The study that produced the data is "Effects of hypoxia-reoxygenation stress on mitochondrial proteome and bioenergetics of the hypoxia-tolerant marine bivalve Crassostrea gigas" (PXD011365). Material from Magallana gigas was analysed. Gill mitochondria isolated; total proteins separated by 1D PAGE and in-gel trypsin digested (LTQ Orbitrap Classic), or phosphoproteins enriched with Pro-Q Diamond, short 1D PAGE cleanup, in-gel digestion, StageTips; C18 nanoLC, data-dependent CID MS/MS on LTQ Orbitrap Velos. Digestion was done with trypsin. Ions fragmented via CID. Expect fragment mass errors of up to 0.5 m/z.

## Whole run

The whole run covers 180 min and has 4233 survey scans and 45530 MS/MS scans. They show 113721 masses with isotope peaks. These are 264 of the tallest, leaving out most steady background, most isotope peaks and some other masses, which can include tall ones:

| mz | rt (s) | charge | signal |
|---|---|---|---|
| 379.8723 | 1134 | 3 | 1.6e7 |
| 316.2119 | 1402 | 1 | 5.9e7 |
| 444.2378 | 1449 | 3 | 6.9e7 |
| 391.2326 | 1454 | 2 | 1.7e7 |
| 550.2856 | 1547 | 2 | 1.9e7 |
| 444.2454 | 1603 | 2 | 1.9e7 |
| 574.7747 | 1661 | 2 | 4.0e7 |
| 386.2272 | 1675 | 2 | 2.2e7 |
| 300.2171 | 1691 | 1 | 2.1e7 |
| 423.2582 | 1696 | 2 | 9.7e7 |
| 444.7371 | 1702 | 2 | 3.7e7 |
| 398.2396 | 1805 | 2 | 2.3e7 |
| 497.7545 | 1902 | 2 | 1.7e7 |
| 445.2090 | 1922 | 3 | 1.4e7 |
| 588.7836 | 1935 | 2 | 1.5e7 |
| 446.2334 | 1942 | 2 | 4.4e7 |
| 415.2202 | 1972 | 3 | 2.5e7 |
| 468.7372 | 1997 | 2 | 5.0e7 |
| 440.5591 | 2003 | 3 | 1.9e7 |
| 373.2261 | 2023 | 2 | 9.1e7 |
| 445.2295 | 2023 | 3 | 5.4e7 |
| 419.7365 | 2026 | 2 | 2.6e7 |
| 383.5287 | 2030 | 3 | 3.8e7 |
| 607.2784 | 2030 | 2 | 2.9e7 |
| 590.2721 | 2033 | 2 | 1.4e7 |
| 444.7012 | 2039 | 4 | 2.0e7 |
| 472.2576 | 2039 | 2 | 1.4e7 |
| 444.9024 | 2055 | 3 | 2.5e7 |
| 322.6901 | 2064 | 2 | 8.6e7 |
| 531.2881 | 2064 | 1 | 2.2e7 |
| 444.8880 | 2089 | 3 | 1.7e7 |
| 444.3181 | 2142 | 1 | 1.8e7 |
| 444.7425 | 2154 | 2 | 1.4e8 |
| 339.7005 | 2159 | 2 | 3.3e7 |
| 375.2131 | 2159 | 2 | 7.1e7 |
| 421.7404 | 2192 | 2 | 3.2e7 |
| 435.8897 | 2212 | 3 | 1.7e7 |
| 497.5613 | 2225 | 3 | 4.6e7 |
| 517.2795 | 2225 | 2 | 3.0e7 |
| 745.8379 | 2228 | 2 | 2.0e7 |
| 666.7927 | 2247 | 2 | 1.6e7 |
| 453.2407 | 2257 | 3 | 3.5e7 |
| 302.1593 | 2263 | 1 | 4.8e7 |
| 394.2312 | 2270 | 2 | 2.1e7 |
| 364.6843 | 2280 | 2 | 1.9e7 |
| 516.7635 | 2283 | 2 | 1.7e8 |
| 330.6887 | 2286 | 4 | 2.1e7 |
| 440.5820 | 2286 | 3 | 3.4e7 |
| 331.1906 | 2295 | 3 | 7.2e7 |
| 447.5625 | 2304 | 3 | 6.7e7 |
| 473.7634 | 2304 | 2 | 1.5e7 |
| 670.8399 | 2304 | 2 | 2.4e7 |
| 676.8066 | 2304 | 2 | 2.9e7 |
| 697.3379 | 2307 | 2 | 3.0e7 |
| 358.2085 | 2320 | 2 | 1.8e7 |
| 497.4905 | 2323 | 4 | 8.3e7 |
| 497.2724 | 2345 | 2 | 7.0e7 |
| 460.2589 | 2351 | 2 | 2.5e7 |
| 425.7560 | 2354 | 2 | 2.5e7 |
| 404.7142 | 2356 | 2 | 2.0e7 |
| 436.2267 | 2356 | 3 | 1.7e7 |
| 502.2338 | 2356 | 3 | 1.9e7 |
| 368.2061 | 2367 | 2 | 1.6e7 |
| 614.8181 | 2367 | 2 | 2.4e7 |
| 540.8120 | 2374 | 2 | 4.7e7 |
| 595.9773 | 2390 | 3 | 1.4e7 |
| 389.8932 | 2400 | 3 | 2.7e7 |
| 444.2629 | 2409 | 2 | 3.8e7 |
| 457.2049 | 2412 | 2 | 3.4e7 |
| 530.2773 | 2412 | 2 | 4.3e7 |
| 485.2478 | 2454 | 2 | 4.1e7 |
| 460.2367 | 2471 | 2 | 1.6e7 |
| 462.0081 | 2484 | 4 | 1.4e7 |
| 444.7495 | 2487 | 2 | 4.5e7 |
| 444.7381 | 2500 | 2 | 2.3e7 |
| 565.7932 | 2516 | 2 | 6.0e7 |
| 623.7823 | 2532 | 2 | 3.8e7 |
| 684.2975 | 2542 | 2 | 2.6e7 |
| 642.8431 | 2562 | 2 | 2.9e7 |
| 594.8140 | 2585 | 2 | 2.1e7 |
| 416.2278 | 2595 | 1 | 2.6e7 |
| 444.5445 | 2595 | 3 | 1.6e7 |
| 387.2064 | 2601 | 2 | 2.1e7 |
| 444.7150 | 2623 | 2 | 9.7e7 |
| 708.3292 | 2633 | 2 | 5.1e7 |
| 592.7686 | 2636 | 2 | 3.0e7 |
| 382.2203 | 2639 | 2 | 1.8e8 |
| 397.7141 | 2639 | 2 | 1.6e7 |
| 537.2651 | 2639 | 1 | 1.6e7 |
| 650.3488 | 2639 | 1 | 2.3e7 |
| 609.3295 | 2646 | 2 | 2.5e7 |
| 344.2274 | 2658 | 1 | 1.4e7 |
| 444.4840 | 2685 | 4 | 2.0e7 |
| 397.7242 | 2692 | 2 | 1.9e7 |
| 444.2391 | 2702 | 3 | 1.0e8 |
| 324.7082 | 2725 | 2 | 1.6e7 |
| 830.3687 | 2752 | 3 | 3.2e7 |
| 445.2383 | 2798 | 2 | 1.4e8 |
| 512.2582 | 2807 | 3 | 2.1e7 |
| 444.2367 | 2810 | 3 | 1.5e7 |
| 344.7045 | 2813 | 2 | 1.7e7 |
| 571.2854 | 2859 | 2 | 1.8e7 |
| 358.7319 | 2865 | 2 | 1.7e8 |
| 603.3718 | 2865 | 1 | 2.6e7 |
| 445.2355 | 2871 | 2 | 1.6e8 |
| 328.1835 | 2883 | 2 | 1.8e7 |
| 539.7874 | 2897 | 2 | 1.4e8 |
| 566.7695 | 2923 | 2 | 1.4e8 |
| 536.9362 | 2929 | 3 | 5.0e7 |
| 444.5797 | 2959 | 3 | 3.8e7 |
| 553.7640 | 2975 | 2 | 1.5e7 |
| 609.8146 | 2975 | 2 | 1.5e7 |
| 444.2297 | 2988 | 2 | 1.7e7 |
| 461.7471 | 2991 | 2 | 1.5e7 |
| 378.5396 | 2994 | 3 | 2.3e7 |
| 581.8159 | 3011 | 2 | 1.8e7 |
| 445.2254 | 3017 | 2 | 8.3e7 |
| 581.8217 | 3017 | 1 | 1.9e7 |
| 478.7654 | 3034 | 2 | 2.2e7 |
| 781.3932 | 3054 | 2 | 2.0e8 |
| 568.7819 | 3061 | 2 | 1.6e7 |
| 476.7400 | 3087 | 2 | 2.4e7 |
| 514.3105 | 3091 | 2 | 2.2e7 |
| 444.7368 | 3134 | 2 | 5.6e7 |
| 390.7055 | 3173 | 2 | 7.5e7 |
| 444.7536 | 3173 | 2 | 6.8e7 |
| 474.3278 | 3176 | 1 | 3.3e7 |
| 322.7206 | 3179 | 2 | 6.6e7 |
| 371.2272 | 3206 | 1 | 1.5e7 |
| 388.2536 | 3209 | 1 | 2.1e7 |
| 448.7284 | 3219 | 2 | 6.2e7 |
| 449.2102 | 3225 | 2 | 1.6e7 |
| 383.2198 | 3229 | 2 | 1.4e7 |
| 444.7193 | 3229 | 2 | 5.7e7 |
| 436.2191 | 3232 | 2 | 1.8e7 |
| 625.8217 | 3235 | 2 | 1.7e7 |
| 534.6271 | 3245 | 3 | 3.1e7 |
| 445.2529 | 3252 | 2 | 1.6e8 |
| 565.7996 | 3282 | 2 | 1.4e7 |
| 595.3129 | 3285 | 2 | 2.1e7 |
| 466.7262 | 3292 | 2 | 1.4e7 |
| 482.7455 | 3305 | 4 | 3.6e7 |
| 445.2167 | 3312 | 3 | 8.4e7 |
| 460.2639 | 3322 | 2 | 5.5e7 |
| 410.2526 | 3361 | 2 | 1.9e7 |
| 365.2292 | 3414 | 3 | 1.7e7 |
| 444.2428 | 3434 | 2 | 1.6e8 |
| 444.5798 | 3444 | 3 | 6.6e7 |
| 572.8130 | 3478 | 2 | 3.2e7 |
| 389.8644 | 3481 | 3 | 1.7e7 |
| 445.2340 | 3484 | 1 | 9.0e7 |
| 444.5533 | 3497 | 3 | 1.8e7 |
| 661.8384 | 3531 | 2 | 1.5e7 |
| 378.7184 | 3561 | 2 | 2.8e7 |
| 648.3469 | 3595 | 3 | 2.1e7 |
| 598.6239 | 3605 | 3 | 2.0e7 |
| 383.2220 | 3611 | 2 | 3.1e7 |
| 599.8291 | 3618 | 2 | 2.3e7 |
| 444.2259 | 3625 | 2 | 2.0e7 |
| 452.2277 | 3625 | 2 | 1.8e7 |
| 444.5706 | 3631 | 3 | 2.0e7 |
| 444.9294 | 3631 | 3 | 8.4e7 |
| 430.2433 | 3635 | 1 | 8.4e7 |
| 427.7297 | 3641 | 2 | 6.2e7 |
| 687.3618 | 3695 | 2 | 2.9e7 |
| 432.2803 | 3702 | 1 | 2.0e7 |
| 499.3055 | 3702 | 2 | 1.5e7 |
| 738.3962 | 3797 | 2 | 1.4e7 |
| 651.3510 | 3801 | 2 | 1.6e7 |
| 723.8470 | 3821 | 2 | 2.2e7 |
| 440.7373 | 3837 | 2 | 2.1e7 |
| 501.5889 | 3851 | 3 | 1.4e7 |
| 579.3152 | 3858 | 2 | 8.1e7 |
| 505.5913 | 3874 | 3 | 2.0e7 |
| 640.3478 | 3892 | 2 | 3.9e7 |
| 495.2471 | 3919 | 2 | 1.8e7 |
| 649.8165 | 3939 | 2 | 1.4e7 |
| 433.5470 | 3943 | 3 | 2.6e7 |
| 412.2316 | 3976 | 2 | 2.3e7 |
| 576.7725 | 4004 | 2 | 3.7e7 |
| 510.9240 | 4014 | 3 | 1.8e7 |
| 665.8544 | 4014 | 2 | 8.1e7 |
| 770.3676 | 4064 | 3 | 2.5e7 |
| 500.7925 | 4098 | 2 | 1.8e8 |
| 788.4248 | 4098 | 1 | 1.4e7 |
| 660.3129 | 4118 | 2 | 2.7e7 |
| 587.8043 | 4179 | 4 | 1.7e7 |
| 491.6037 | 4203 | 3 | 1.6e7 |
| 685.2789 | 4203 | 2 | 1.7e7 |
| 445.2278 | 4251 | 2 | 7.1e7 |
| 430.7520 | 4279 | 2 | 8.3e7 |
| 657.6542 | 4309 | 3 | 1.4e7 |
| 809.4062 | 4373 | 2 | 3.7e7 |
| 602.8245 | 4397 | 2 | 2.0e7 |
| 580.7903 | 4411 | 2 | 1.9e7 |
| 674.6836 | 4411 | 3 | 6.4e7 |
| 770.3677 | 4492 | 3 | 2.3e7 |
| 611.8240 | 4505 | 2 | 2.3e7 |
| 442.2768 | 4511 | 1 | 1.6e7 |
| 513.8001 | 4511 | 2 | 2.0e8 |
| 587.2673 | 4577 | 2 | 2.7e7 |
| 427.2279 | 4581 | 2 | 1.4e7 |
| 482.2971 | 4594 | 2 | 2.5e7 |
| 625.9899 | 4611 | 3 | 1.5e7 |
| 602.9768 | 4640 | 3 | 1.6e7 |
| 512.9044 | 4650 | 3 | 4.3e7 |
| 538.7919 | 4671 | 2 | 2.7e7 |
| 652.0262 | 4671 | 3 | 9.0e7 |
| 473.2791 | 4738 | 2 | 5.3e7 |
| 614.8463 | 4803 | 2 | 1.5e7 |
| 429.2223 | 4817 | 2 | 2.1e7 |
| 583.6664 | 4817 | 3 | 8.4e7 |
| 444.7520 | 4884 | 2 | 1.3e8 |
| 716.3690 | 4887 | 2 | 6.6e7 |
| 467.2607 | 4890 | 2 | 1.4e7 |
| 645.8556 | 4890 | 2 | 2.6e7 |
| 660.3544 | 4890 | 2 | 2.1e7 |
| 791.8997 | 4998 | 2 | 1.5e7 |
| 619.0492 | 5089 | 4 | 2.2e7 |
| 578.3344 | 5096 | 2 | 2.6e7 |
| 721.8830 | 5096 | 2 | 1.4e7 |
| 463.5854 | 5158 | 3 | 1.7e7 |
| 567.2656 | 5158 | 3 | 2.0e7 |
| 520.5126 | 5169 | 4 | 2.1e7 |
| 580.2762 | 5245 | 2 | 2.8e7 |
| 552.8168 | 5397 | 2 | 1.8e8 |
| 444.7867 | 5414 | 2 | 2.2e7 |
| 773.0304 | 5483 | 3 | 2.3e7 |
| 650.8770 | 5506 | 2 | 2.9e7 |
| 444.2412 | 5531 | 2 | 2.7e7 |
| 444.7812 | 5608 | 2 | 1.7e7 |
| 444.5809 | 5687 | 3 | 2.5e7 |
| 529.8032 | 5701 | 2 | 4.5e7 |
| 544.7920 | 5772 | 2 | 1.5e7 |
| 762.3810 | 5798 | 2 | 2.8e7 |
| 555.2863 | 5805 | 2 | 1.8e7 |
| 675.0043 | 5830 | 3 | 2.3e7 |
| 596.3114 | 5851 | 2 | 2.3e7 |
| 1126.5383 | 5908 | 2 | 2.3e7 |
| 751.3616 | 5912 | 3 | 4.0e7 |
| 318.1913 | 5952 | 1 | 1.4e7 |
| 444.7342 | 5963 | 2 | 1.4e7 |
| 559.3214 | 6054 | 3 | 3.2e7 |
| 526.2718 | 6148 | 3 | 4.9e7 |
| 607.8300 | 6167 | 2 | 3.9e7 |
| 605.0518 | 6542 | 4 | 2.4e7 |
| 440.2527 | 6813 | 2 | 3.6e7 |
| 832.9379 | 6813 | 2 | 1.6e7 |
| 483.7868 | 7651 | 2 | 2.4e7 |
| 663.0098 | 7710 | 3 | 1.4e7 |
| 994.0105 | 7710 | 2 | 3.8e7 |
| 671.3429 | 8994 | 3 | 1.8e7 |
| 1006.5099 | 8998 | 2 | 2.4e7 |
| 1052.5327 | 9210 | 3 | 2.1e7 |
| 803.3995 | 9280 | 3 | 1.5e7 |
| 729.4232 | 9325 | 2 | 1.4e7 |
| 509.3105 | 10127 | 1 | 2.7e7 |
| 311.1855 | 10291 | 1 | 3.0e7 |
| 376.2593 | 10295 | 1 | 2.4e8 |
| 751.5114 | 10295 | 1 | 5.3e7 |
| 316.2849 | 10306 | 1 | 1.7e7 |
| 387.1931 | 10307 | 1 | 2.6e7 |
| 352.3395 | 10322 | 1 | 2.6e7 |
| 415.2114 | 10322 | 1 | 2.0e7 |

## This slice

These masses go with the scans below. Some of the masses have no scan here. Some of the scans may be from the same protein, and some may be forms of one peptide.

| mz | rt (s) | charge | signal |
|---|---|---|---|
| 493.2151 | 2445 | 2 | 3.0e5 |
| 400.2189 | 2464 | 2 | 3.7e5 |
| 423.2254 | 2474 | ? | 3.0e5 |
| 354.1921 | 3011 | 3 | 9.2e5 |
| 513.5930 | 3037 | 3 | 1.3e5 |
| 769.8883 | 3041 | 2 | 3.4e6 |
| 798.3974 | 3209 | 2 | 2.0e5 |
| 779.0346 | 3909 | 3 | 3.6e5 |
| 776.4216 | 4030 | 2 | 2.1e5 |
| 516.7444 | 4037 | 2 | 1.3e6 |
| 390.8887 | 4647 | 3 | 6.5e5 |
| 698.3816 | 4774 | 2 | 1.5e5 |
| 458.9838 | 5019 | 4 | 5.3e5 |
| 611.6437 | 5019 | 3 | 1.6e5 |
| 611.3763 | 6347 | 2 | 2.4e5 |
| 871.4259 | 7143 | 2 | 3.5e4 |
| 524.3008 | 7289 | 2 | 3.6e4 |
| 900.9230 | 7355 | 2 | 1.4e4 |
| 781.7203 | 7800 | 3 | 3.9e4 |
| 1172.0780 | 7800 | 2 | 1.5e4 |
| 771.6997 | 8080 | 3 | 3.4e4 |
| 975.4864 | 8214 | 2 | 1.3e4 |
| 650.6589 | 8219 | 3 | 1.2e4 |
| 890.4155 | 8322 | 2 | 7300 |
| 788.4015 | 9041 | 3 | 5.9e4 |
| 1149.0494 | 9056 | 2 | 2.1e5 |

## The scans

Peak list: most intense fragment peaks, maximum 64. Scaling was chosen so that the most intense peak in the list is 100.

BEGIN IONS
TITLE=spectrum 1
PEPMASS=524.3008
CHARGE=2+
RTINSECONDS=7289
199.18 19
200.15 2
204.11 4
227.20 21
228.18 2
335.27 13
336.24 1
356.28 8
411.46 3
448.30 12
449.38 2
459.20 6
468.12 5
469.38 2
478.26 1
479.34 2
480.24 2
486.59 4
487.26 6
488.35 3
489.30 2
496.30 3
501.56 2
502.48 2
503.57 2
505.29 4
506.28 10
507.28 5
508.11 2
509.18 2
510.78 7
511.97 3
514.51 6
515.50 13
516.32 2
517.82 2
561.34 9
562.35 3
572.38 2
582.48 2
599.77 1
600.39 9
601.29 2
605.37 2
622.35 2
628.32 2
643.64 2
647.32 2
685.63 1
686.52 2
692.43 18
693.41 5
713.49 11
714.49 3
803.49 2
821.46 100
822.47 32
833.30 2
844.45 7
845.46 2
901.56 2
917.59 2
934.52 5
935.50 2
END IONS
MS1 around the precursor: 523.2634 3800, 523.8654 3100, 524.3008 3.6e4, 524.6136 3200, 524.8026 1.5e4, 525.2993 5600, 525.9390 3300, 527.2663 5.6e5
Interpretation: LLEMILMGK
P(correct): 0.99
Other contenders: nothing close
Source protein: Uncharacterized protein (A0A8W8J8B7, Magallana gigas)
Peak annotations: y7 at 821.46, y7 isotope at 822.47, b2 at 227.20, a2 at 199.18, y6 at 692.43, prec-H2O++ at 515.50, y3 at 335.27, y4 at 448.30, b6 at 713.49, y5 at 561.34, b5 at 600.39, b3 at 356.28, b7 at 844.45, b4 at 487.26, y6 isotope at 693.41, y8 at 934.52, y2 at 204.11, y5 isotope at 562.35, b6 isotope at 714.49, b4-H2O at 469.38, b5 isotope at 601.29, y4 isotope at 449.38, b7 isotope at 845.46, y8 isotope at 935.50, b8 at 901.56

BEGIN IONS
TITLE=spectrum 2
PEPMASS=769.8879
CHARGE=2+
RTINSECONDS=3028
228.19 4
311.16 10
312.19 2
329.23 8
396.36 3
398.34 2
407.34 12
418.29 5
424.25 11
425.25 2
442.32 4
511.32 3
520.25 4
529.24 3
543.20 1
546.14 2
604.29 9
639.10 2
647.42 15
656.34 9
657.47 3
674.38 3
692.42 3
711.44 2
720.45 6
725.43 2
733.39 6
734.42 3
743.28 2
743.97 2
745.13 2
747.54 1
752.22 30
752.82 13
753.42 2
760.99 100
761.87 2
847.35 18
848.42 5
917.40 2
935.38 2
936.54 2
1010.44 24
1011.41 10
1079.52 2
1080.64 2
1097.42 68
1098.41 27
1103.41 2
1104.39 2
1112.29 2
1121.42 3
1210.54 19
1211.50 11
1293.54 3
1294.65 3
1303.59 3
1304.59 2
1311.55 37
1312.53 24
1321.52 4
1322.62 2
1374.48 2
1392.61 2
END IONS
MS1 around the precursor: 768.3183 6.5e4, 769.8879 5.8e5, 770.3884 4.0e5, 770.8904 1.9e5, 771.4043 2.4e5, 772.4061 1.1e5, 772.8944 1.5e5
Interpretation: VQTISYNEGETVAK
P(correct): 0.99
Other contenders: nothing close
Source protein: Methylcrotonoyl-CoA carboxylase subunit alpha, mitochondrial (CGI_10023847, K1RSA6, Magallana gigas)
Peak annotations: prec-H2O++ at 760.99, y10 at 1097.42, y12 at 1311.55, y10 isotope at 1098.41, y12 isotope at 1312.53, y9 at 1010.44, y11 at 1210.54, y8 at 847.35, y12-H2O++ at 647.42, b4-H2O or y8++ at 424.25, y11 isotope at 1211.50, y9 isotope at 1011.41, b3-H2O at 311.16, y12++ at 656.34, y6 at 604.29, b3 at 329.23, y7 at 733.39, y13++ at 720.45, y8 isotope at 848.42, y4 at 418.29, b4 at 442.32, b2 at 228.19, b12 at 1321.52, b5-H2O at 511.32, y12-NH3 at 1294.65, y7 isotope at 734.42, b6-H2O at 674.38, b10 at 1121.42, b12-H2O at 1303.59, b6 at 692.42, b8 at 935.38, b12 isotope at 1322.62, b10-NH3 at 1104.39, b13 at 1392.61, b8 isotope at 936.54, b8-H2O at 917.40

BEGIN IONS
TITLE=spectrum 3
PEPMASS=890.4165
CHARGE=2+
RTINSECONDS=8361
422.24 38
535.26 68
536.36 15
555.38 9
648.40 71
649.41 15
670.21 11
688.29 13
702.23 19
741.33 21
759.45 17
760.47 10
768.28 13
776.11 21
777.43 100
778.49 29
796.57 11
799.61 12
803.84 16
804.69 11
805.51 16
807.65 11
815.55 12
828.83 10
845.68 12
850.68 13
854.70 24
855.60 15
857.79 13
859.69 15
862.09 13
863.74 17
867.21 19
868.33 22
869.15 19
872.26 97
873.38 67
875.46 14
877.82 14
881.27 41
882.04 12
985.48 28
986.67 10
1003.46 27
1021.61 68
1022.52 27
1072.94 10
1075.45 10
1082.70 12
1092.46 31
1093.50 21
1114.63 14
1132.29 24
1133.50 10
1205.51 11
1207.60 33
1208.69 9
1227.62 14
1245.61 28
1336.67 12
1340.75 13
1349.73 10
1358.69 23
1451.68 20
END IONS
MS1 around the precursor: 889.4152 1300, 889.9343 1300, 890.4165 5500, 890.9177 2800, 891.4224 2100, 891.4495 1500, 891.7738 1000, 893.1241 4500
Interpretation: GLGTDEDAMIEILC(+57.02)SR
P(correct): 0.98
Other contenders: nothing close
Source protein: Annexin (A0A8W8MLQ5, Magallana gigas)
Peak annotations: y6 at 777.43, y5 at 648.40, y8 at 1021.61, y4 at 535.26, prec-H2O++ at 881.27, y3 at 422.24, y10 at 1207.60, y9 at 1092.46, y6 isotope at 778.49, b10-H2O at 985.48, b12 at 1245.61, y8 isotope at 1022.52, b10 at 1003.46, b13 at 1358.69, b8-H2O at 741.33, y9 isotope at 1093.50, y12 at 1451.68, y6-H2O or b8 at 759.45, y14++ at 805.51, y4 isotope at 536.36, y5 isotope at 649.41, b12-H2O at 1227.62, y15++ at 862.09, b7 at 688.29, b13-H2O at 1340.75, y11 at 1336.67, b7-H2O at 670.21, b10-H2O isotope at 986.67, y10 isotope at 1208.69

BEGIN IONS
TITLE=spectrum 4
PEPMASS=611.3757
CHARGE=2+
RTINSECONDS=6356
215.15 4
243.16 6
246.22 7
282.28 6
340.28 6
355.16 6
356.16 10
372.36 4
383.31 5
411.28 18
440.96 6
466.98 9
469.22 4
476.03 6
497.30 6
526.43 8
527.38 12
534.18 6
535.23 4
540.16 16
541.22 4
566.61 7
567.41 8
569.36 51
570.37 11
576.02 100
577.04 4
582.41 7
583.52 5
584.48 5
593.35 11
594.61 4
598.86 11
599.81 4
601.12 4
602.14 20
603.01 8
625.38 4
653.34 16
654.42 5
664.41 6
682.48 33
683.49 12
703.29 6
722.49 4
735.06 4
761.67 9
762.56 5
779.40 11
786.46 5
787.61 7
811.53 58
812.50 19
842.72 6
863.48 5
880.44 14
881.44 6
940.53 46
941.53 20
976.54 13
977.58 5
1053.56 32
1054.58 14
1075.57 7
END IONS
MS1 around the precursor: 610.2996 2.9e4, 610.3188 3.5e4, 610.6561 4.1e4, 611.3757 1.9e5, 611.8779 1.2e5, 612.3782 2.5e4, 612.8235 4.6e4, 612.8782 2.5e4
Interpretation: APLEEIPLIVK
P(correct): 0.99
Other contenders: nothing close
Source protein: Glycine--tRNA ligase (CGI_10008716, K1QQB3, Magallana gigas)
Peak annotations: y10++ at 576.02, y7 at 811.53, y5 at 569.36, y8 at 940.53, y6 at 682.48, y9 at 1053.56, prec-H2O++ at 602.14, y8 isotope at 941.53, y7 isotope at 812.50, b4 at 411.28, b6 at 653.34, b5 at 540.16, y9 isotope at 1054.58, b9 at 976.54, y6 isotope at 683.49, y9++ at 527.38, y5 isotope at 570.37, b10 at 1075.57, y2 at 246.22, b3 at 282.28, y6-H2O at 664.41, b9 isotope at 977.58, b8 at 863.48, b6 isotope at 654.42, b5 isotope at 541.22

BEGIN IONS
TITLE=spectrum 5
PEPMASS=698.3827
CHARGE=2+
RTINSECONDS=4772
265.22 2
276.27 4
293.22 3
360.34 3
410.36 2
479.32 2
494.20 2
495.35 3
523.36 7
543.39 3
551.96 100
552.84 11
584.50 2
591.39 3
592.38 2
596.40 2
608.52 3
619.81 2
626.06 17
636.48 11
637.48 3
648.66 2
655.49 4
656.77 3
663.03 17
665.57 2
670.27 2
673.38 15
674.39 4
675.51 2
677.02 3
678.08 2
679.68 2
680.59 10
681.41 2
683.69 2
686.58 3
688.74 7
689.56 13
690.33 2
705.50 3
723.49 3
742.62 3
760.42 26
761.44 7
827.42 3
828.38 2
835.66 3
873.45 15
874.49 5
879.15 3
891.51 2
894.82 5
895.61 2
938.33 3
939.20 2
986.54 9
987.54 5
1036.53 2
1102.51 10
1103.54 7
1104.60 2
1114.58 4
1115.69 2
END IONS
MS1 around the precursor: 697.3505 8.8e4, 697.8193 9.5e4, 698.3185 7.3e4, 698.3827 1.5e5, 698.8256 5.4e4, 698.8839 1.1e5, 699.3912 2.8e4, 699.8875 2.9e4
Interpretation: APIGALLSPTDGQR
P(correct): 0.99
Other contenders: nothing close
Source protein: Uncharacterized protein (A0A8W8J8B7, Magallana gigas)
Peak annotations: y7 at 760.42, y13++ at 663.03, y6 at 673.38, y8 at 873.45, prec-H2O++ at 689.56, b7 at 636.48, y9 at 986.54, b6 at 523.36, y7 isotope at 761.44, y9 isotope at 987.54, y8 isotope at 874.49, y11 at 1114.58, y6 isotope at 674.39, b8 at 723.49, b7 isotope at 637.48, b8-H2O at 705.50, a6 at 495.35, y3 at 360.34, b11 at 1036.53, y11 isotope at 1115.69, b5 at 410.36

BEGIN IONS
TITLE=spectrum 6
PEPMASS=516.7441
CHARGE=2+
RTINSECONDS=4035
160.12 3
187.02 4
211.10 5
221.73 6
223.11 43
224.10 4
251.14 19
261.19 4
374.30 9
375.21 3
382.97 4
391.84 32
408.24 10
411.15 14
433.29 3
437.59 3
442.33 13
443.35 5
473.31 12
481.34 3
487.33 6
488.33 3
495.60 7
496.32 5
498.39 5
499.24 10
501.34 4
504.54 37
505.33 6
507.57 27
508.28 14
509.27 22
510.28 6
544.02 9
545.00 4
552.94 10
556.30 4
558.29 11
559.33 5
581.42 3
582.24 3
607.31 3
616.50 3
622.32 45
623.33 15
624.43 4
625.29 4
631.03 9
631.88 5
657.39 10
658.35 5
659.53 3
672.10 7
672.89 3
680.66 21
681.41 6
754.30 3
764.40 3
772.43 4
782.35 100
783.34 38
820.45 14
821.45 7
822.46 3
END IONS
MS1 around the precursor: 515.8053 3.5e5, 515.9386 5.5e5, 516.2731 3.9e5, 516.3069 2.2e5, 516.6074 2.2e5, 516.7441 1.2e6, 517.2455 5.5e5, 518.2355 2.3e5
Interpretation: SYC(+57.02)LTFGGK
P(correct): 0.99
Other contenders: nothing close
Source protein: Methylcrotonoyl-CoA carboxylase subunit alpha, mitochondrial (CGI_10023847, K1RSA6, Magallana gigas)
Peak annotations: y7 at 782.35, y6 at 622.32, a2 at 223.11, y7 isotope at 783.34, y7++ at 391.84, prec-H2O++ at 507.57, y5 at 509.27, b2 at 251.14, y6 isotope at 623.33, b3 at 411.15, y8++ at 473.31, y4 at 408.24, y5 isotope at 510.28, y3 at 261.19, b5 at 625.29, b6 at 772.43, y7-H2O at 764.40, b5-H2O at 607.31, b6-H2O at 754.30

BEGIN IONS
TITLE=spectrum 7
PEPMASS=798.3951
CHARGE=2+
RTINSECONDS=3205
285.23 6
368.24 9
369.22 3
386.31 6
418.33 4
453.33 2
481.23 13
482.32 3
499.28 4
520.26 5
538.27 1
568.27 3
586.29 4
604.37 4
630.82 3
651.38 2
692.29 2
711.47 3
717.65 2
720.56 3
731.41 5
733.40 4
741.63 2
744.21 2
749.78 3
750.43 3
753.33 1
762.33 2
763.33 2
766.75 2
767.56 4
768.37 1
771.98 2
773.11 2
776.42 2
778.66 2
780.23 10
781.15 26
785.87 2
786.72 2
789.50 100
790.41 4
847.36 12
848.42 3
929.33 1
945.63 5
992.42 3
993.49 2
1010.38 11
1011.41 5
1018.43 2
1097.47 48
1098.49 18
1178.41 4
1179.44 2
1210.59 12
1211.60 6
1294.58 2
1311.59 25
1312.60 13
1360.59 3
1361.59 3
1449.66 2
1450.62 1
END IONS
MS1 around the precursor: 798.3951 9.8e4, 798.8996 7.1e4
Compared with scan 2, the neutral mass is about 57.01 Da heavier. Recurring here: that scan's y6, y7, y8, y9, y10, y11, y12 and y13++. Shifted by that mass: that scan's b2 to 285.23, b3 to 386.31, b4 to 499.28, b10 to 1178.41, b13 to 1449.66.
Interpretation: (+57.02)-VQTISYNEGETVAK
P(correct): 0.70
Other contenders: nothing close
Source protein: Methylcrotonoyl-CoA carboxylase subunit alpha, mitochondrial (CGI_10023847, K1RSA6, Magallana gigas), if the peptide is right
Peak annotations: prec-H2O++ at 789.50, y10 at 1097.47, y12 at 1311.59, y10 isotope at 1098.49, b4-H2O at 481.23, y12 isotope at 1312.60, y8 at 847.36, y11 at 1210.59, y9 at 1010.38, b3-H2O at 368.24, b2 at 285.23, y11 isotope at 1211.60, b3 at 386.31, y9 isotope at 1011.41, b6-H2O at 731.41, y6 at 604.37, y4 at 418.33, b10 at 1178.41, b4 at 499.28, y7 at 733.40, b12-H2O at 1360.59, b5-H2O at 568.27, y8 isotope at 848.42, y13++ at 720.56, b10 isotope at 1179.44, b13 at 1449.66, b13 isotope at 1450.62

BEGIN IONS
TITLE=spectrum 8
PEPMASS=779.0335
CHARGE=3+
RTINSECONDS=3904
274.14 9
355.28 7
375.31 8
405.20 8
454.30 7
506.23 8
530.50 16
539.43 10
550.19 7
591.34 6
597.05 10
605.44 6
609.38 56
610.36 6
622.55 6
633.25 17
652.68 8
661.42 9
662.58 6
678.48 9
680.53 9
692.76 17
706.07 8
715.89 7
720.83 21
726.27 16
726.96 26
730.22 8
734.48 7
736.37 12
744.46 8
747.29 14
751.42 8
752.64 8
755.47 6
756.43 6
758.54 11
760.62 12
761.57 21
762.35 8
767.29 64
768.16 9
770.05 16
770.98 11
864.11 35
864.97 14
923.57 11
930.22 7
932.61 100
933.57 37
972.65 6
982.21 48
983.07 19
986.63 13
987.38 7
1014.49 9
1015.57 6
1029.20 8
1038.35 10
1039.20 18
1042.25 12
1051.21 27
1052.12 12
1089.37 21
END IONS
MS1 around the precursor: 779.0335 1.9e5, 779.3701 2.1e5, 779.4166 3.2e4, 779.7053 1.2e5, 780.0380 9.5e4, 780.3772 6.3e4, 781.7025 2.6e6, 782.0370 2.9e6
Interpretation: GTTLVHFEEEDQSKKEIESE
P(correct): 0.99
Other contenders: nothing close
Source protein: Methylcrotonoyl-CoA carboxylase subunit alpha, mitochondrial (CGI_10023847, K1RSA6, Magallana gigas)
Peak annotations: y15++ at 932.61, b6 at 609.38, y16++ at 982.21, y14++ at 864.11, b18++ at 1051.21, y18++ at 1089.37, b17++ at 986.63, b18-H2O++ at 1042.25, y15-H2O++ at 923.57, y9++ at 539.43, y17++ at 1038.35, y10++ at 597.05, y11++ at 661.42, b9 at 1014.49, b19+++ at 730.22, b5-H2O at 454.30, y6 at 734.48, b4-H2O at 355.28, b16++ at 930.22, b6 isotope at 610.36, b7 at 756.43, b9 isotope at 1015.57, b6-H2O at 591.34

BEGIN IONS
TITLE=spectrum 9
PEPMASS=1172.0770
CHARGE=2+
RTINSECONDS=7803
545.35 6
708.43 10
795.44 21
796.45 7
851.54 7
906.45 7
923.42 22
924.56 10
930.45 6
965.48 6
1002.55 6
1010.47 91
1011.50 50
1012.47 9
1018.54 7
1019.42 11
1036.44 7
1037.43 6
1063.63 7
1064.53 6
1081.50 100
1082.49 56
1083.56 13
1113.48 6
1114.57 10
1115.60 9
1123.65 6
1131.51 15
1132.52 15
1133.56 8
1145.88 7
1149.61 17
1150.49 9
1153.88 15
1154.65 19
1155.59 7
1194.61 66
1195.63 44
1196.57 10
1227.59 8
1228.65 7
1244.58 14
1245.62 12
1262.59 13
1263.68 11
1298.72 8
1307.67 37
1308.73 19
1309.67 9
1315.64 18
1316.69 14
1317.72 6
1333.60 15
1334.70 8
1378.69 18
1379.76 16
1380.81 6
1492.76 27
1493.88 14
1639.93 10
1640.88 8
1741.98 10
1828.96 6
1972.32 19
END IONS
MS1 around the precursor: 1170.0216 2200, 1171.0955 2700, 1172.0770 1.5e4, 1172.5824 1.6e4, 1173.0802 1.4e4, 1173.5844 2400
Interpretation: LGTDESTFNALLASQSYEQLR
P(correct): 0.99
Other contenders: nothing close
Source protein: Annexin (A0A8W8MLQ5, Magallana gigas)
Peak annotations: y9 at 1081.50, y8 at 1010.47, y10 at 1194.61, y9 isotope at 1082.49, y8 isotope at 1011.50, y10 isotope at 1195.63, y11 at 1307.67, y13 at 1492.76, y7 at 923.42, y6 at 795.44, y11 isotope at 1308.73, b13-H2O at 1315.64, y12 at 1378.69, b11 at 1149.61, y12 isotope at 1379.76, b11-H2O at 1131.51, b13 at 1333.60, y13 isotope at 1493.88, b13-H2O isotope at 1316.69, b12-H2O at 1244.58, b12 at 1262.59, b12 isotope at 1263.68, b10-NH3 at 1019.42, y5 at 708.43, y14 at 1639.93, y7 isotope at 924.56, b11 isotope at 1150.49, b13 isotope at 1334.70, y14 isotope at 1640.88, b10 at 1036.44, b8 at 851.54, b10-H2O at 1018.54, y6 isotope at 796.45, y9-H2O at 1063.63, y7-NH3 at 906.45, y4 at 545.35, b9 at 965.48, b10 isotope at 1037.43

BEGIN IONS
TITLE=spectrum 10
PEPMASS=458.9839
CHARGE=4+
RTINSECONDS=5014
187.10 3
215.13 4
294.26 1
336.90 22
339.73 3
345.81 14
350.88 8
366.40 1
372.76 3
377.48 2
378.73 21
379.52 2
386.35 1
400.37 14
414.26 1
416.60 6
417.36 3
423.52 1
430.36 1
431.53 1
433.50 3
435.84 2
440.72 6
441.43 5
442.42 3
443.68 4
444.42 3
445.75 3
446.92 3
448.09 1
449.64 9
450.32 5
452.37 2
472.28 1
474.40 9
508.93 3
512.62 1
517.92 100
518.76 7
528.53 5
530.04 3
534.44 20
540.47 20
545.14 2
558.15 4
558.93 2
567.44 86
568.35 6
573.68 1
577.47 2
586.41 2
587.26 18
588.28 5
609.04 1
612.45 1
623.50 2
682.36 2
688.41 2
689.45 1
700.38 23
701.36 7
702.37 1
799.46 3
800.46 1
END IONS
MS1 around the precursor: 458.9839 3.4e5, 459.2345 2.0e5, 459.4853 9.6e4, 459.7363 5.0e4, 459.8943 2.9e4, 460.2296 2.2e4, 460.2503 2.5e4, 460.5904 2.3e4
Interpretation: TLEQDIVSDTSGHFKR
P(correct): 0.99
Other contenders: nothing close
Source protein: Annexin (A0A8W8MLQ5, Magallana gigas)
Peak annotations: y9++ at 517.92, y10++ at 567.44, b6 at 700.38, y10+++ at 378.73, y14+++ at 540.47, b5 or y4 at 587.26, b7++ at 400.37, y9+++ at 345.81, y8++ at 474.40, b6 isotope at 701.36, y3 at 450.32, b8++ at 443.68, b2 at 215.13, a2 at 187.10, b7 at 799.46, b6-H2O at 682.36, b7 isotope at 800.46

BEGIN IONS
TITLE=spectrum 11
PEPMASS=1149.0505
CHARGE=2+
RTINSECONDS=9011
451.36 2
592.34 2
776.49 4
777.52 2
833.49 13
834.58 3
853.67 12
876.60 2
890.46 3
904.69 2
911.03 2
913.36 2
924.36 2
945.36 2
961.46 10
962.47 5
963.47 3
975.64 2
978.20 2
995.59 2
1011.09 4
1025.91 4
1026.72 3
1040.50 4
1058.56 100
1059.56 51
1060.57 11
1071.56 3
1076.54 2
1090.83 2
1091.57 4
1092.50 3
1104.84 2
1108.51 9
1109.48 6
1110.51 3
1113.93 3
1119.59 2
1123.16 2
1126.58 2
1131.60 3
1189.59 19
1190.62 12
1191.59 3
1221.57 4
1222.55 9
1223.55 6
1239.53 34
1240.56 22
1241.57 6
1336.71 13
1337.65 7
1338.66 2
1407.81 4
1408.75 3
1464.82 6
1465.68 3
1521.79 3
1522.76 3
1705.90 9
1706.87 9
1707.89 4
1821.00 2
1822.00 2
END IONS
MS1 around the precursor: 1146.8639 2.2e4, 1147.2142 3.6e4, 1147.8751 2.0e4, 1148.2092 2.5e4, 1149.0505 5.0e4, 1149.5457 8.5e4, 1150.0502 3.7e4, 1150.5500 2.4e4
Interpretation: IYAEDPSNAFMPGAGPLDYLR
P(correct): 0.99
Other contenders: nothing close
Source protein: Methylcrotonoyl-CoA carboxylase subunit alpha, mitochondrial (CGI_10023847, K1RSA6, Magallana gigas)
Peak annotations: y10 at 1058.56, y10 isotope at 1059.56, b11 at 1239.53, b11 isotope at 1240.56, y11 at 1189.59, y12 at 1336.71, y7 at 833.49, y16++ at 853.67, y11 isotope at 1190.62, b9 or y9 at 961.46, y16 at 1705.90, b10 at 1108.51, b11-NH3 at 1222.55, y16 isotope at 1706.87, y12 isotope at 1337.65, b10 isotope at 1109.48, b11-NH3 isotope at 1223.55, b14 at 1464.82, b10-NH3 at 1091.57, y13 at 1407.81, y19++ at 1011.09, y6 at 776.49, b11-H2O at 1221.57, y10-H2O at 1040.50, y7 isotope at 834.58, y13 isotope at 1408.75, b8 at 890.46, b14 isotope at 1465.68, b5 at 592.34, y8 at 904.69, y18++ at 975.64, y17 at 1821.00, y3 at 451.36, y6 isotope at 777.52, y17 isotope at 1822.00

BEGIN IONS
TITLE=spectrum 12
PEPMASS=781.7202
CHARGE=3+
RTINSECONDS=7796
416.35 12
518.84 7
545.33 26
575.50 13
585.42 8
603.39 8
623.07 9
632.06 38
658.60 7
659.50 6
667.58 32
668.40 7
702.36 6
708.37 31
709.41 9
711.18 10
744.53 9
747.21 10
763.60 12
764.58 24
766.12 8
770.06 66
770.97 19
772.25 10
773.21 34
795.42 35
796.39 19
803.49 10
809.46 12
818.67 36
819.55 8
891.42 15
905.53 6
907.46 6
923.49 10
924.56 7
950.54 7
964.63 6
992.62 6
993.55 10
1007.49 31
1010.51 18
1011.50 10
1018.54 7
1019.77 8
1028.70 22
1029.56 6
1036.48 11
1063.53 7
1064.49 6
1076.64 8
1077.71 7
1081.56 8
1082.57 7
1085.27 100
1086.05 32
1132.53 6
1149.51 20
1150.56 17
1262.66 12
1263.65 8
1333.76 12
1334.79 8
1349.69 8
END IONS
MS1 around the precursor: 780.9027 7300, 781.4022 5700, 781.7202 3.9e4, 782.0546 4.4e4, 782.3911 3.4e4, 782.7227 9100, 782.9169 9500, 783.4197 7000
Same neutral mass as scan 9, at another charge and at about the same time. Shared peaks include that scan's b12, b13, y4, y5, y6, y7, y8 and y9.
Interpretation: LGTDESTFNALLASQSYEQLR
P(correct): 0.99
Other contenders: nothing close
Source protein: Annexin (A0A8W8MLQ5, Magallana gigas)
Peak annotations: b20++ at 1085.27, b12++ at 632.06, b16++ at 818.67, y6 at 795.42, b13++ at 667.58, y5 at 708.37, y4 at 545.33, b19++ at 1028.70, b11 at 1149.51, y6 isotope at 796.39, y8 at 1010.51, b11 isotope at 1150.56, b11++ at 575.50, b12 at 1262.66, y3 at 416.35, b13 at 1333.76, b16-H2O++ at 809.46, b10 or y18++ at 1036.48, y7 at 923.49, b14++ at 711.18, y13++ at 747.21, y8 isotope at 1011.50, y8-NH3 at 993.55, y5 isotope at 709.41, b12-H2O++ at 623.07, y9 at 1081.56, b13 isotope at 1334.79, b12 isotope at 1263.65, b15-H2O++ at 766.12, b6 at 603.39, b10++ at 518.84, y7 isotope at 924.56, b10-H2O at 1018.54, y9-H2O at 1063.53, y9 isotope at 1082.57, b18++ at 964.63, b11-NH3 at 1132.53

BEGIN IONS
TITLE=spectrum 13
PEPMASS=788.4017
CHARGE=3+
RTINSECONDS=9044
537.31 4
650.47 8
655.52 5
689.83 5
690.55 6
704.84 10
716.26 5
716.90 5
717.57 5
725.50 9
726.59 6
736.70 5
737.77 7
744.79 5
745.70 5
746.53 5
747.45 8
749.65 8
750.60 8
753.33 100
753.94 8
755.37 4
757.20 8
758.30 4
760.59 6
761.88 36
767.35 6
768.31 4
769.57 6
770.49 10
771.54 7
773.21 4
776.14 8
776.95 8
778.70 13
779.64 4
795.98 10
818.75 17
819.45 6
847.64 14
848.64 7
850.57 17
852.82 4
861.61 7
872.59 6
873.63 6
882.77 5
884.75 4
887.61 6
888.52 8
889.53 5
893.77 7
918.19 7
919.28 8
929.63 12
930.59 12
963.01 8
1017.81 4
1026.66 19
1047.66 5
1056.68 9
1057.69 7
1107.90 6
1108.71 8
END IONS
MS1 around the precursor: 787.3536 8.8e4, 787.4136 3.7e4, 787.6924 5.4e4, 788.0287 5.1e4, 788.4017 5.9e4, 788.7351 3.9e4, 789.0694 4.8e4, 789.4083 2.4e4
Interpretation: none found

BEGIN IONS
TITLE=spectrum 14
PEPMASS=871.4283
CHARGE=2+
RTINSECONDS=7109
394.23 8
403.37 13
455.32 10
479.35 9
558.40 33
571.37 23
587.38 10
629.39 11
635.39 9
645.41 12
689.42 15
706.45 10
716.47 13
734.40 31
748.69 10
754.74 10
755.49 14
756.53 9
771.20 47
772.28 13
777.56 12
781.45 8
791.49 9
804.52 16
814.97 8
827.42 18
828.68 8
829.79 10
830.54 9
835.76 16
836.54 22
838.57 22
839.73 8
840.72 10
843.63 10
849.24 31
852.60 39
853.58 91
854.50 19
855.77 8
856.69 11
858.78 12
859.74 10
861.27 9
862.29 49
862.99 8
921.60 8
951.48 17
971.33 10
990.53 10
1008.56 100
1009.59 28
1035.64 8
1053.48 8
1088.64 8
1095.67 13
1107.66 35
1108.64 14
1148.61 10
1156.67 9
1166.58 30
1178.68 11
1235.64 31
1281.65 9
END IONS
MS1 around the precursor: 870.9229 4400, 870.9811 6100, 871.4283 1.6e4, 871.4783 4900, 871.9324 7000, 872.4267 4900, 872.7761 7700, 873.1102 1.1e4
Interpretation: AFEIWSGLGM(+15.99)TTTGVR
P(correct): 0.99
Other contenders: nothing close
Source protein: SAM domain-containing protein (A0A8W8JH56, Magallana gigas)
Peak annotations: y10 at 1008.56, prec-H2O++ at 862.29, b6 at 734.40, y10 isotope at 1009.59, y8 at 838.57, y9 at 951.48, y11 at 1095.67, b6-H2O at 716.47, b5-H2O at 629.39, a6 at 706.45, y10-H2O at 990.53, b7 at 791.49, y12 at 1281.65, y7 at 781.45, y8 isotope at 839.73

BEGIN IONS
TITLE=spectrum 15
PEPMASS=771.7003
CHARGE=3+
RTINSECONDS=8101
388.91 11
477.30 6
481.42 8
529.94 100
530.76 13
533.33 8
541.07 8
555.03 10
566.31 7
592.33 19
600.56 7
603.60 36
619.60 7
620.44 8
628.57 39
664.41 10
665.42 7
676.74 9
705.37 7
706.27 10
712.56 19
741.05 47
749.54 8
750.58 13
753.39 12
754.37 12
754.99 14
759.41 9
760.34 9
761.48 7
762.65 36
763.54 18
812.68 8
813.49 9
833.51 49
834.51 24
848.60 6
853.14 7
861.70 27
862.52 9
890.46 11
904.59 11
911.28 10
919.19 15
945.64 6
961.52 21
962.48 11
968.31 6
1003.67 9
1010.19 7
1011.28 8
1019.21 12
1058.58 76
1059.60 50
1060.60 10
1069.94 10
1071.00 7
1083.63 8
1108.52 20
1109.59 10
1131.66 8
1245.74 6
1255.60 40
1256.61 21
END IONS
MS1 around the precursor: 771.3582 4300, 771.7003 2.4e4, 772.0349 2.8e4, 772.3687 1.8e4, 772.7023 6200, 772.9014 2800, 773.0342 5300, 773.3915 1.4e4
Compared with scan 11, this peptide measures about 15.99 Da heavier. Recurring here: that scan's b5, b8, b10, y7, y8 and y10. Moved by the same mass, divided by the ion's charge: scan 11's b11 to 1255.60, y16++ to 861.70, y19++ to 1019.21.
Interpretation: IYAEDPSNAFM(+15.99)PGAGPLDYLR
P(correct): 0.99
Other contenders: nothing close
Source protein: Methylcrotonoyl-CoA carboxylase subunit alpha, mitochondrial (CGI_10023847, K1RSA6, Magallana gigas)
Peak annotations: y10++ at 529.94, y10 at 1058.58, y10 isotope at 1059.60, y7 at 833.51, b14++ at 741.05, b11 at 1255.60, b11++ at 628.57, y11++ at 603.60, y16++ at 861.70, y7 isotope at 834.51, b9 or y9 at 961.52, b11 isotope at 1256.61, b10 at 1108.52, b5 at 592.33, y13++ at 712.56, y17++ at 919.19, y19++ at 1019.21, b8 at 890.46, y8 at 904.59, y6++ or b7++ at 388.91, b10++ at 555.03, b20++ at 1069.94, b10 isotope at 1109.59, b12++ or y12++ at 676.74, y6-NH3 or b7-NH3 at 759.41, y9++ or b9++ at 481.42, b13++ at 705.37, y19-H2O++ at 1010.19, y4 at 566.31, b4 at 477.30

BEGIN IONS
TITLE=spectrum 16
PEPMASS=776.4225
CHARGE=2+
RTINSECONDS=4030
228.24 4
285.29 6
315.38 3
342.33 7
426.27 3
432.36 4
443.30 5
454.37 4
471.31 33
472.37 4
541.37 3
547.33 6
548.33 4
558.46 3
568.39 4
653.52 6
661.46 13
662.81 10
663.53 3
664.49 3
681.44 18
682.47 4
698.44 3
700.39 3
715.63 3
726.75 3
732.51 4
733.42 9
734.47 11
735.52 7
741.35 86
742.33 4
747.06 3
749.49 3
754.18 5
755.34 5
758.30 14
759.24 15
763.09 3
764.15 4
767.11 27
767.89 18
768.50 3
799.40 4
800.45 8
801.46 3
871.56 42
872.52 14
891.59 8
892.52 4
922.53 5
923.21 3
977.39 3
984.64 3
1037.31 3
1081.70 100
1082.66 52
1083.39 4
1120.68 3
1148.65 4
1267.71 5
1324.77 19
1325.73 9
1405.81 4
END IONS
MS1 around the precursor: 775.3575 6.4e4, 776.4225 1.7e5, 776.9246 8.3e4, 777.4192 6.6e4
Interpretation: (+57.02)-VAGGEPLPITQGEVK
P(correct): 0.70
Other contenders: nothing close
Source protein: Methylcrotonoyl-CoA carboxylase subunit alpha, mitochondrial (CGI_10023847, K1RSA6, Magallana gigas), if the peptide is right
Peak annotations: y10 at 1081.70, y10 isotope at 1082.66, y8 at 871.56, b5 at 471.31, y13 at 1324.77, b7 at 681.44, y8 isotope at 872.52, y6 at 661.46, y13++ at 662.81, y13 isotope at 1325.73, b9 at 891.59, b4 at 342.33, b3 at 285.29, y12 at 1267.71, a5 at 443.30, b5 isotope at 472.37, y4 at 432.36, b7 isotope at 682.47, b9 isotope at 892.52, b14 at 1405.81, b6 at 568.39, y14++ at 698.44, y10++ at 541.37, y9 at 984.64, b7-H2O at 663.53, b11 at 1120.68

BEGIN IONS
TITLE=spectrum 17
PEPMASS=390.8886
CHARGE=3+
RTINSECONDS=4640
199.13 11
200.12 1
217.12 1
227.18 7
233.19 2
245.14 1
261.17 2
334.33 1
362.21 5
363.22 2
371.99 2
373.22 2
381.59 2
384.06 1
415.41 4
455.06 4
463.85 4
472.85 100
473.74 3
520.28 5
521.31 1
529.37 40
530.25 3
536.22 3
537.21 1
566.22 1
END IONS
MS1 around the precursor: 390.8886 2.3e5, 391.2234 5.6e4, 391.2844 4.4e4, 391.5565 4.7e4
Interpretation: ILDSTFHLPK
P(correct): 0.99
Other contenders: nothing close
Source protein: Sulfurtransferase (A0A8W8IF99, Magallana gigas)
Peak annotations: y8++ at 472.85, y9++ at 529.37, a2 at 199.13, y9-H2O++ at 520.28, y7++ at 415.41, y6++ at 371.99

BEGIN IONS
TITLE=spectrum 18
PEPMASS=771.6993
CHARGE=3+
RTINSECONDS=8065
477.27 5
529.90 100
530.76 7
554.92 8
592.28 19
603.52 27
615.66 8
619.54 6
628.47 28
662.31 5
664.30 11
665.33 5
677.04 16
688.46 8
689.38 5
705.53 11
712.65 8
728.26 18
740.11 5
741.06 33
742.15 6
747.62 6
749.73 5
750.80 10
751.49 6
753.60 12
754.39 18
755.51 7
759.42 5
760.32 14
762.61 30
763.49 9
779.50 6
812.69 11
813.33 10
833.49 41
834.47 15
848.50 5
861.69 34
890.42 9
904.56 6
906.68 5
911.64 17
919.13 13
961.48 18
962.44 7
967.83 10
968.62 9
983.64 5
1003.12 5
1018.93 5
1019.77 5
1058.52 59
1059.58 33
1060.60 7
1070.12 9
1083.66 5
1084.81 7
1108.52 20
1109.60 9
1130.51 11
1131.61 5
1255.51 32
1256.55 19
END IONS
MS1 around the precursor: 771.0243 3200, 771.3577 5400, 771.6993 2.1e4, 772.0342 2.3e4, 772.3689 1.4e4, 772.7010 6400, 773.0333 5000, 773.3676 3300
The same precursor as scan 15. The peaks in common include scan 15's y7, y8, y10, y10++, y11++, y16++, y17++ and y19++.
Interpretation: IYAEDPSNAFM(+15.99)PGAGPLDYLR
P(correct): 0.99
Other contenders: nothing close
Source protein: Methylcrotonoyl-CoA carboxylase subunit alpha, mitochondrial (CGI_10023847, K1RSA6, Magallana gigas)
Peak annotations: y10++ at 529.90, y10 at 1058.52, y7 at 833.49, y16++ at 861.69, b14++ at 741.06, y10 isotope at 1059.58, b11 at 1255.51, b11++ at 628.47, y11++ at 603.52, b10 at 1108.52, b11 isotope at 1256.55, b5 at 592.28, y9 or b9 at 961.48, y12++ or b12++ at 677.04, y7 isotope at 834.47, b15-H2O++ or y14-H2O++ at 760.32, y17++ at 919.13, b13++ at 705.53, y15++ at 813.33, b10 isotope at 1109.60, b8 at 890.42, b20++ at 1070.12, b10++ at 554.92, y8 at 904.56, b6 at 689.38, b4 at 477.27, y19++ at 1018.93, y18++ at 983.64, y6-NH3 at 759.42

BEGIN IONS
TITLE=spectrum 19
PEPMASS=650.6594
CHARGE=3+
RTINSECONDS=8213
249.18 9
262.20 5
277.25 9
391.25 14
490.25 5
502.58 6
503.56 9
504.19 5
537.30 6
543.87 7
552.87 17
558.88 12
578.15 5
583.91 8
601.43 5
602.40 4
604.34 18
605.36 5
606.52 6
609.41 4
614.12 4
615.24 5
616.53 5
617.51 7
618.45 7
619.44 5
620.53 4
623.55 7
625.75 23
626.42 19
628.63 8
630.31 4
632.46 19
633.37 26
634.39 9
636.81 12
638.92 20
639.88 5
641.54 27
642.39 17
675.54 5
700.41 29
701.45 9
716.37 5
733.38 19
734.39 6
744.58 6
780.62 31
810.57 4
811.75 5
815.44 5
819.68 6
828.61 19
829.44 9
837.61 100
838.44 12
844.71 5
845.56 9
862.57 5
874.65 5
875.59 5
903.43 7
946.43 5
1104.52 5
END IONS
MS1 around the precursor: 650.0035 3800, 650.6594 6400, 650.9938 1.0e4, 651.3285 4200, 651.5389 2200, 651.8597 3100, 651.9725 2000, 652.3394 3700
Interpretation: YIPNLVDMTGLENVESR
P(correct): 0.99
Other contenders: nothing close
Source protein: Uncharacterized protein (A0A8W8J8B7, Magallana gigas)
Peak annotations: y15++ at 837.61, b14++ at 780.62, b6 at 700.41, y11++ at 625.75, y15-H2O++ at 828.61, y6 at 733.38, y5 at 604.34, b10++ at 552.87, y3 at 391.25, a2 at 249.18, b2 at 277.25, b6 isotope at 701.45, y8 at 903.43, y6 isotope at 734.39, y12++ at 675.54, y4 at 490.25, b10 at 1104.52, b5 at 601.43, y2 at 262.20, b8 at 946.43, y5 isotope at 605.36, b7 at 815.44, y6-NH3 at 716.37, b11++ at 609.41

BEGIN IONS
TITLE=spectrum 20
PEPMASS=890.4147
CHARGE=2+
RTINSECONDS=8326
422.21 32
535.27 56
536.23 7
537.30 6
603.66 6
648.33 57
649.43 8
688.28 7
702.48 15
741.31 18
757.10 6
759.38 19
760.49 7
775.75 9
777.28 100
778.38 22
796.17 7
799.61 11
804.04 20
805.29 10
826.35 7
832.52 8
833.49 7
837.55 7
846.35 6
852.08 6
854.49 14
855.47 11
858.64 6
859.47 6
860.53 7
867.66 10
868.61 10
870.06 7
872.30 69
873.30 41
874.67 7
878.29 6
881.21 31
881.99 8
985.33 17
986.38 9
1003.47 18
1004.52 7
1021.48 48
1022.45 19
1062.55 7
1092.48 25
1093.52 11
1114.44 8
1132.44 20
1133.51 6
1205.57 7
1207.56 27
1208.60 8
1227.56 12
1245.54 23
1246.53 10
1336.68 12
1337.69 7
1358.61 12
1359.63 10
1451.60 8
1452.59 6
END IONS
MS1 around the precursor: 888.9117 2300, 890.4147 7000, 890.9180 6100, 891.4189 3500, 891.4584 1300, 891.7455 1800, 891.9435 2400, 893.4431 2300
Same precursor as scan 3. Recurring here: scan 3's y4, y5, y6, y8, y9, y10, y11 and y12.
Interpretation: GLGTDEDAMIEILC(+57.02)SR
P(correct): 0.95
Other contenders: nothing close
Source protein: Annexin (A0A8W8MLQ5, Magallana gigas)
Peak annotations: y6 at 777.28, b9-H2O at 872.30, y5 at 648.33, y4 at 535.27, y8 at 1021.48, b9-H2O isotope at 873.30, y3 at 422.21, prec-H2O++ at 881.21, y10 at 1207.56, y9 at 1092.48, b12 at 1245.54, y6 isotope at 778.38, b11 at 1132.44, y8 isotope at 1022.45, b8 or y6-H2O at 759.38, b8-H2O at 741.31, b10 or y8-H2O at 1003.47, b10-H2O at 985.33, b13 at 1358.61, y11 at 1336.68, b12-H2O at 1227.56, y9 isotope at 1093.52, b12 isotope at 1246.53, b13 isotope at 1359.63, b10-H2O isotope at 986.38, y12 at 1451.60, y5 isotope at 649.43, b11-H2O at 1114.44, y10 isotope at 1208.60, b7 at 688.28, y11 isotope at 1337.69, y4 isotope at 536.23, y12 isotope at 1452.59, b11 isotope at 1133.51

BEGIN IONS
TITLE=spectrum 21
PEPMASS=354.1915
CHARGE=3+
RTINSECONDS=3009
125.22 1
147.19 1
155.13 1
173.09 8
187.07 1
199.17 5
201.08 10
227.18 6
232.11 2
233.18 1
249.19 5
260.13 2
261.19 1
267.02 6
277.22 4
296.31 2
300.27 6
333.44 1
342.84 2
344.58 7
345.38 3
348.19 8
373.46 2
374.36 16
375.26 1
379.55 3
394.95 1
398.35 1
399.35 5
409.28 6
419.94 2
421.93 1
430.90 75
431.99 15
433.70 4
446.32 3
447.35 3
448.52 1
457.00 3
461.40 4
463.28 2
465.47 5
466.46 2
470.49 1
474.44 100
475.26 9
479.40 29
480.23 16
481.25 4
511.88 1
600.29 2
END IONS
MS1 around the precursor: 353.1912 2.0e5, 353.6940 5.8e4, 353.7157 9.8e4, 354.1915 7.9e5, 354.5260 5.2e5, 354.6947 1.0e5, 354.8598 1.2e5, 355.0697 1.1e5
Interpretation: unknown

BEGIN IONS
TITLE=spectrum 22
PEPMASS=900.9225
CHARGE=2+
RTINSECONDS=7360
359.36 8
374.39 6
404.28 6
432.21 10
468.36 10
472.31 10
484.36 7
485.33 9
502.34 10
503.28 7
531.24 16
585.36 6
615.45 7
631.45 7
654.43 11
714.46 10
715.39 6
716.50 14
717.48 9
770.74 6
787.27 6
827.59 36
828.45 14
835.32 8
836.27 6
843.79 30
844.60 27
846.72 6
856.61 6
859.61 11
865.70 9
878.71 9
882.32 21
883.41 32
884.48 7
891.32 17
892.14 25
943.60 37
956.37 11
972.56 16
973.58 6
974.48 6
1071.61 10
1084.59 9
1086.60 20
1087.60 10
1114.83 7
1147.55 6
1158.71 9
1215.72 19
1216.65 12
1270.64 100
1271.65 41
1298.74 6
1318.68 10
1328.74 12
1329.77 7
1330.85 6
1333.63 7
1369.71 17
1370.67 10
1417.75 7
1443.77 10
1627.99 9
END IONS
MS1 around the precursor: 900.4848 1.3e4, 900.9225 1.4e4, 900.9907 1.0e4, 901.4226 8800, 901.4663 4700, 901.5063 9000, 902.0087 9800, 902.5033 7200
Interpretation: C(+57.02)DGVVPNEFEWPVPR
P(correct): 0.90
Other contenders: nothing close
Source protein: SAM domain-containing protein (A0A8W8JH56, Magallana gigas)
Peak annotations: y10 at 1270.64, y10 isotope at 1271.65, prec-H2O++ at 892.14, y11 at 1369.71, b5 at 531.24, y5 at 654.43, b4 at 432.21, y11 isotope at 1370.67, y4 at 468.36, b11 at 1333.63, b10 at 1147.55, a4 at 404.28

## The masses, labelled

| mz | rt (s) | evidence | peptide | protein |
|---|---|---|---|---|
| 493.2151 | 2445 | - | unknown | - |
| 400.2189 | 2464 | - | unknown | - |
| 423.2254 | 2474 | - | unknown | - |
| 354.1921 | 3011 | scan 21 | unknown | - |
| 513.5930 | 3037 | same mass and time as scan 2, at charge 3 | VQTISYNEGETVAK | Methylcrotonoyl-CoA carboxylase subunit alpha, mitochondrial (K1RSA6) |
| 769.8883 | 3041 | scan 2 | VQTISYNEGETVAK | Methylcrotonoyl-CoA carboxylase subunit alpha, mitochondrial (K1RSA6) |
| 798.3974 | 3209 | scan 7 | (+57.02)-VQTISYNEGETVAK (uncertain) | Methylcrotonoyl-CoA carboxylase subunit alpha, mitochondrial (K1RSA6), if the peptide is right |
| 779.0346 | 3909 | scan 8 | GTTLVHFEEEDQSKKEIESE | Methylcrotonoyl-CoA carboxylase subunit alpha, mitochondrial (K1RSA6) |
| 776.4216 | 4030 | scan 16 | (+57.02)-VAGGEPLPITQGEVK (uncertain) | Methylcrotonoyl-CoA carboxylase subunit alpha, mitochondrial (K1RSA6), if the peptide is right |
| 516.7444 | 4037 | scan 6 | SYC(+57.02)LTFGGK | Methylcrotonoyl-CoA carboxylase subunit alpha, mitochondrial (K1RSA6) |
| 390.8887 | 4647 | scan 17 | ILDSTFHLPK | Sulfurtransferase (A0A8W8IF99) |
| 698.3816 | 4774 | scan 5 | APIGALLSPTDGQR | Uncharacterized protein (A0A8W8J8B7) |
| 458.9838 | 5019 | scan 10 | TLEQDIVSDTSGHFKR | Annexin (A0A8W8MLQ5) |
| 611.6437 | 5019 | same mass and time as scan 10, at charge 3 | TLEQDIVSDTSGHFKR | Annexin (A0A8W8MLQ5) |
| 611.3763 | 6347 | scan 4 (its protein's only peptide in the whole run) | APLEEIPLIVK | Glycine--tRNA ligase (K1QQB3) (rests on one peptide) |
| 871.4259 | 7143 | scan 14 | AFEIWSGLGM(+15.99)TTTGVR | SAM domain-containing protein (A0A8W8JH56) |
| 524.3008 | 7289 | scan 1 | LLEMILMGK | Uncharacterized protein (A0A8W8J8B7) |
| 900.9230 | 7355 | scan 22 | C(+57.02)DGVVPNEFEWPVPR | SAM domain-containing protein (A0A8W8JH56) |
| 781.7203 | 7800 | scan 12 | LGTDESTFNALLASQSYEQLR | Annexin (A0A8W8MLQ5) |
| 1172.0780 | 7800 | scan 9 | LGTDESTFNALLASQSYEQLR | Annexin (A0A8W8MLQ5) |
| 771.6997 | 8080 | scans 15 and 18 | IYAEDPSNAFM(+15.99)PGAGPLDYLR | Methylcrotonoyl-CoA carboxylase subunit alpha, mitochondrial (K1RSA6) |
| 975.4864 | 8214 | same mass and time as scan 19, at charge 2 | YIPNLVDMTGLENVESR | Uncharacterized protein (A0A8W8J8B7) |
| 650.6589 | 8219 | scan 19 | YIPNLVDMTGLENVESR | Uncharacterized protein (A0A8W8J8B7) |
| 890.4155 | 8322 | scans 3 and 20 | GLGTDEDAMIEILC(+57.02)SR | Annexin (A0A8W8MLQ5) |
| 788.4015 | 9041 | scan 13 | unknown | - |
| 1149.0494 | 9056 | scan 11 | IYAEDPSNAFMPGAGPLDYLR | Methylcrotonoyl-CoA carboxylase subunit alpha, mitochondrial (K1RSA6) |

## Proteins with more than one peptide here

- Scans 1, 5 and 19: 3 peptides of Uncharacterized protein (A0A8W8J8B7, Magallana gigas). These scans cover residues 56-69, 97-113 and 118-126 of its 317 residues.
- Scans 2, 6, 8, 11, 15 and 18: 4 peptides of Methylcrotonoyl-CoA carboxylase subunit alpha, mitochondrial (CGI_10023847, K1RSA6, Magallana gigas). These scans cover residues 1127-1147, 1313-1321 and 1434-1467 of its 1467 residues. Scans 7 and 16 may belong here too.
- Scans 3, 9, 10, 12 and 20: 3 peptides of Annexin (A0A8W8MLQ5, Magallana gigas). These scans cover residues 336-351, 370-385 and 421-441 of its 555 residues.
- Scans 14 and 22: 2 peptides of SAM domain-containing protein (A0A8W8JH56, Magallana gigas). These scans cover residues 254-269 and 372-386 of its 406 residues.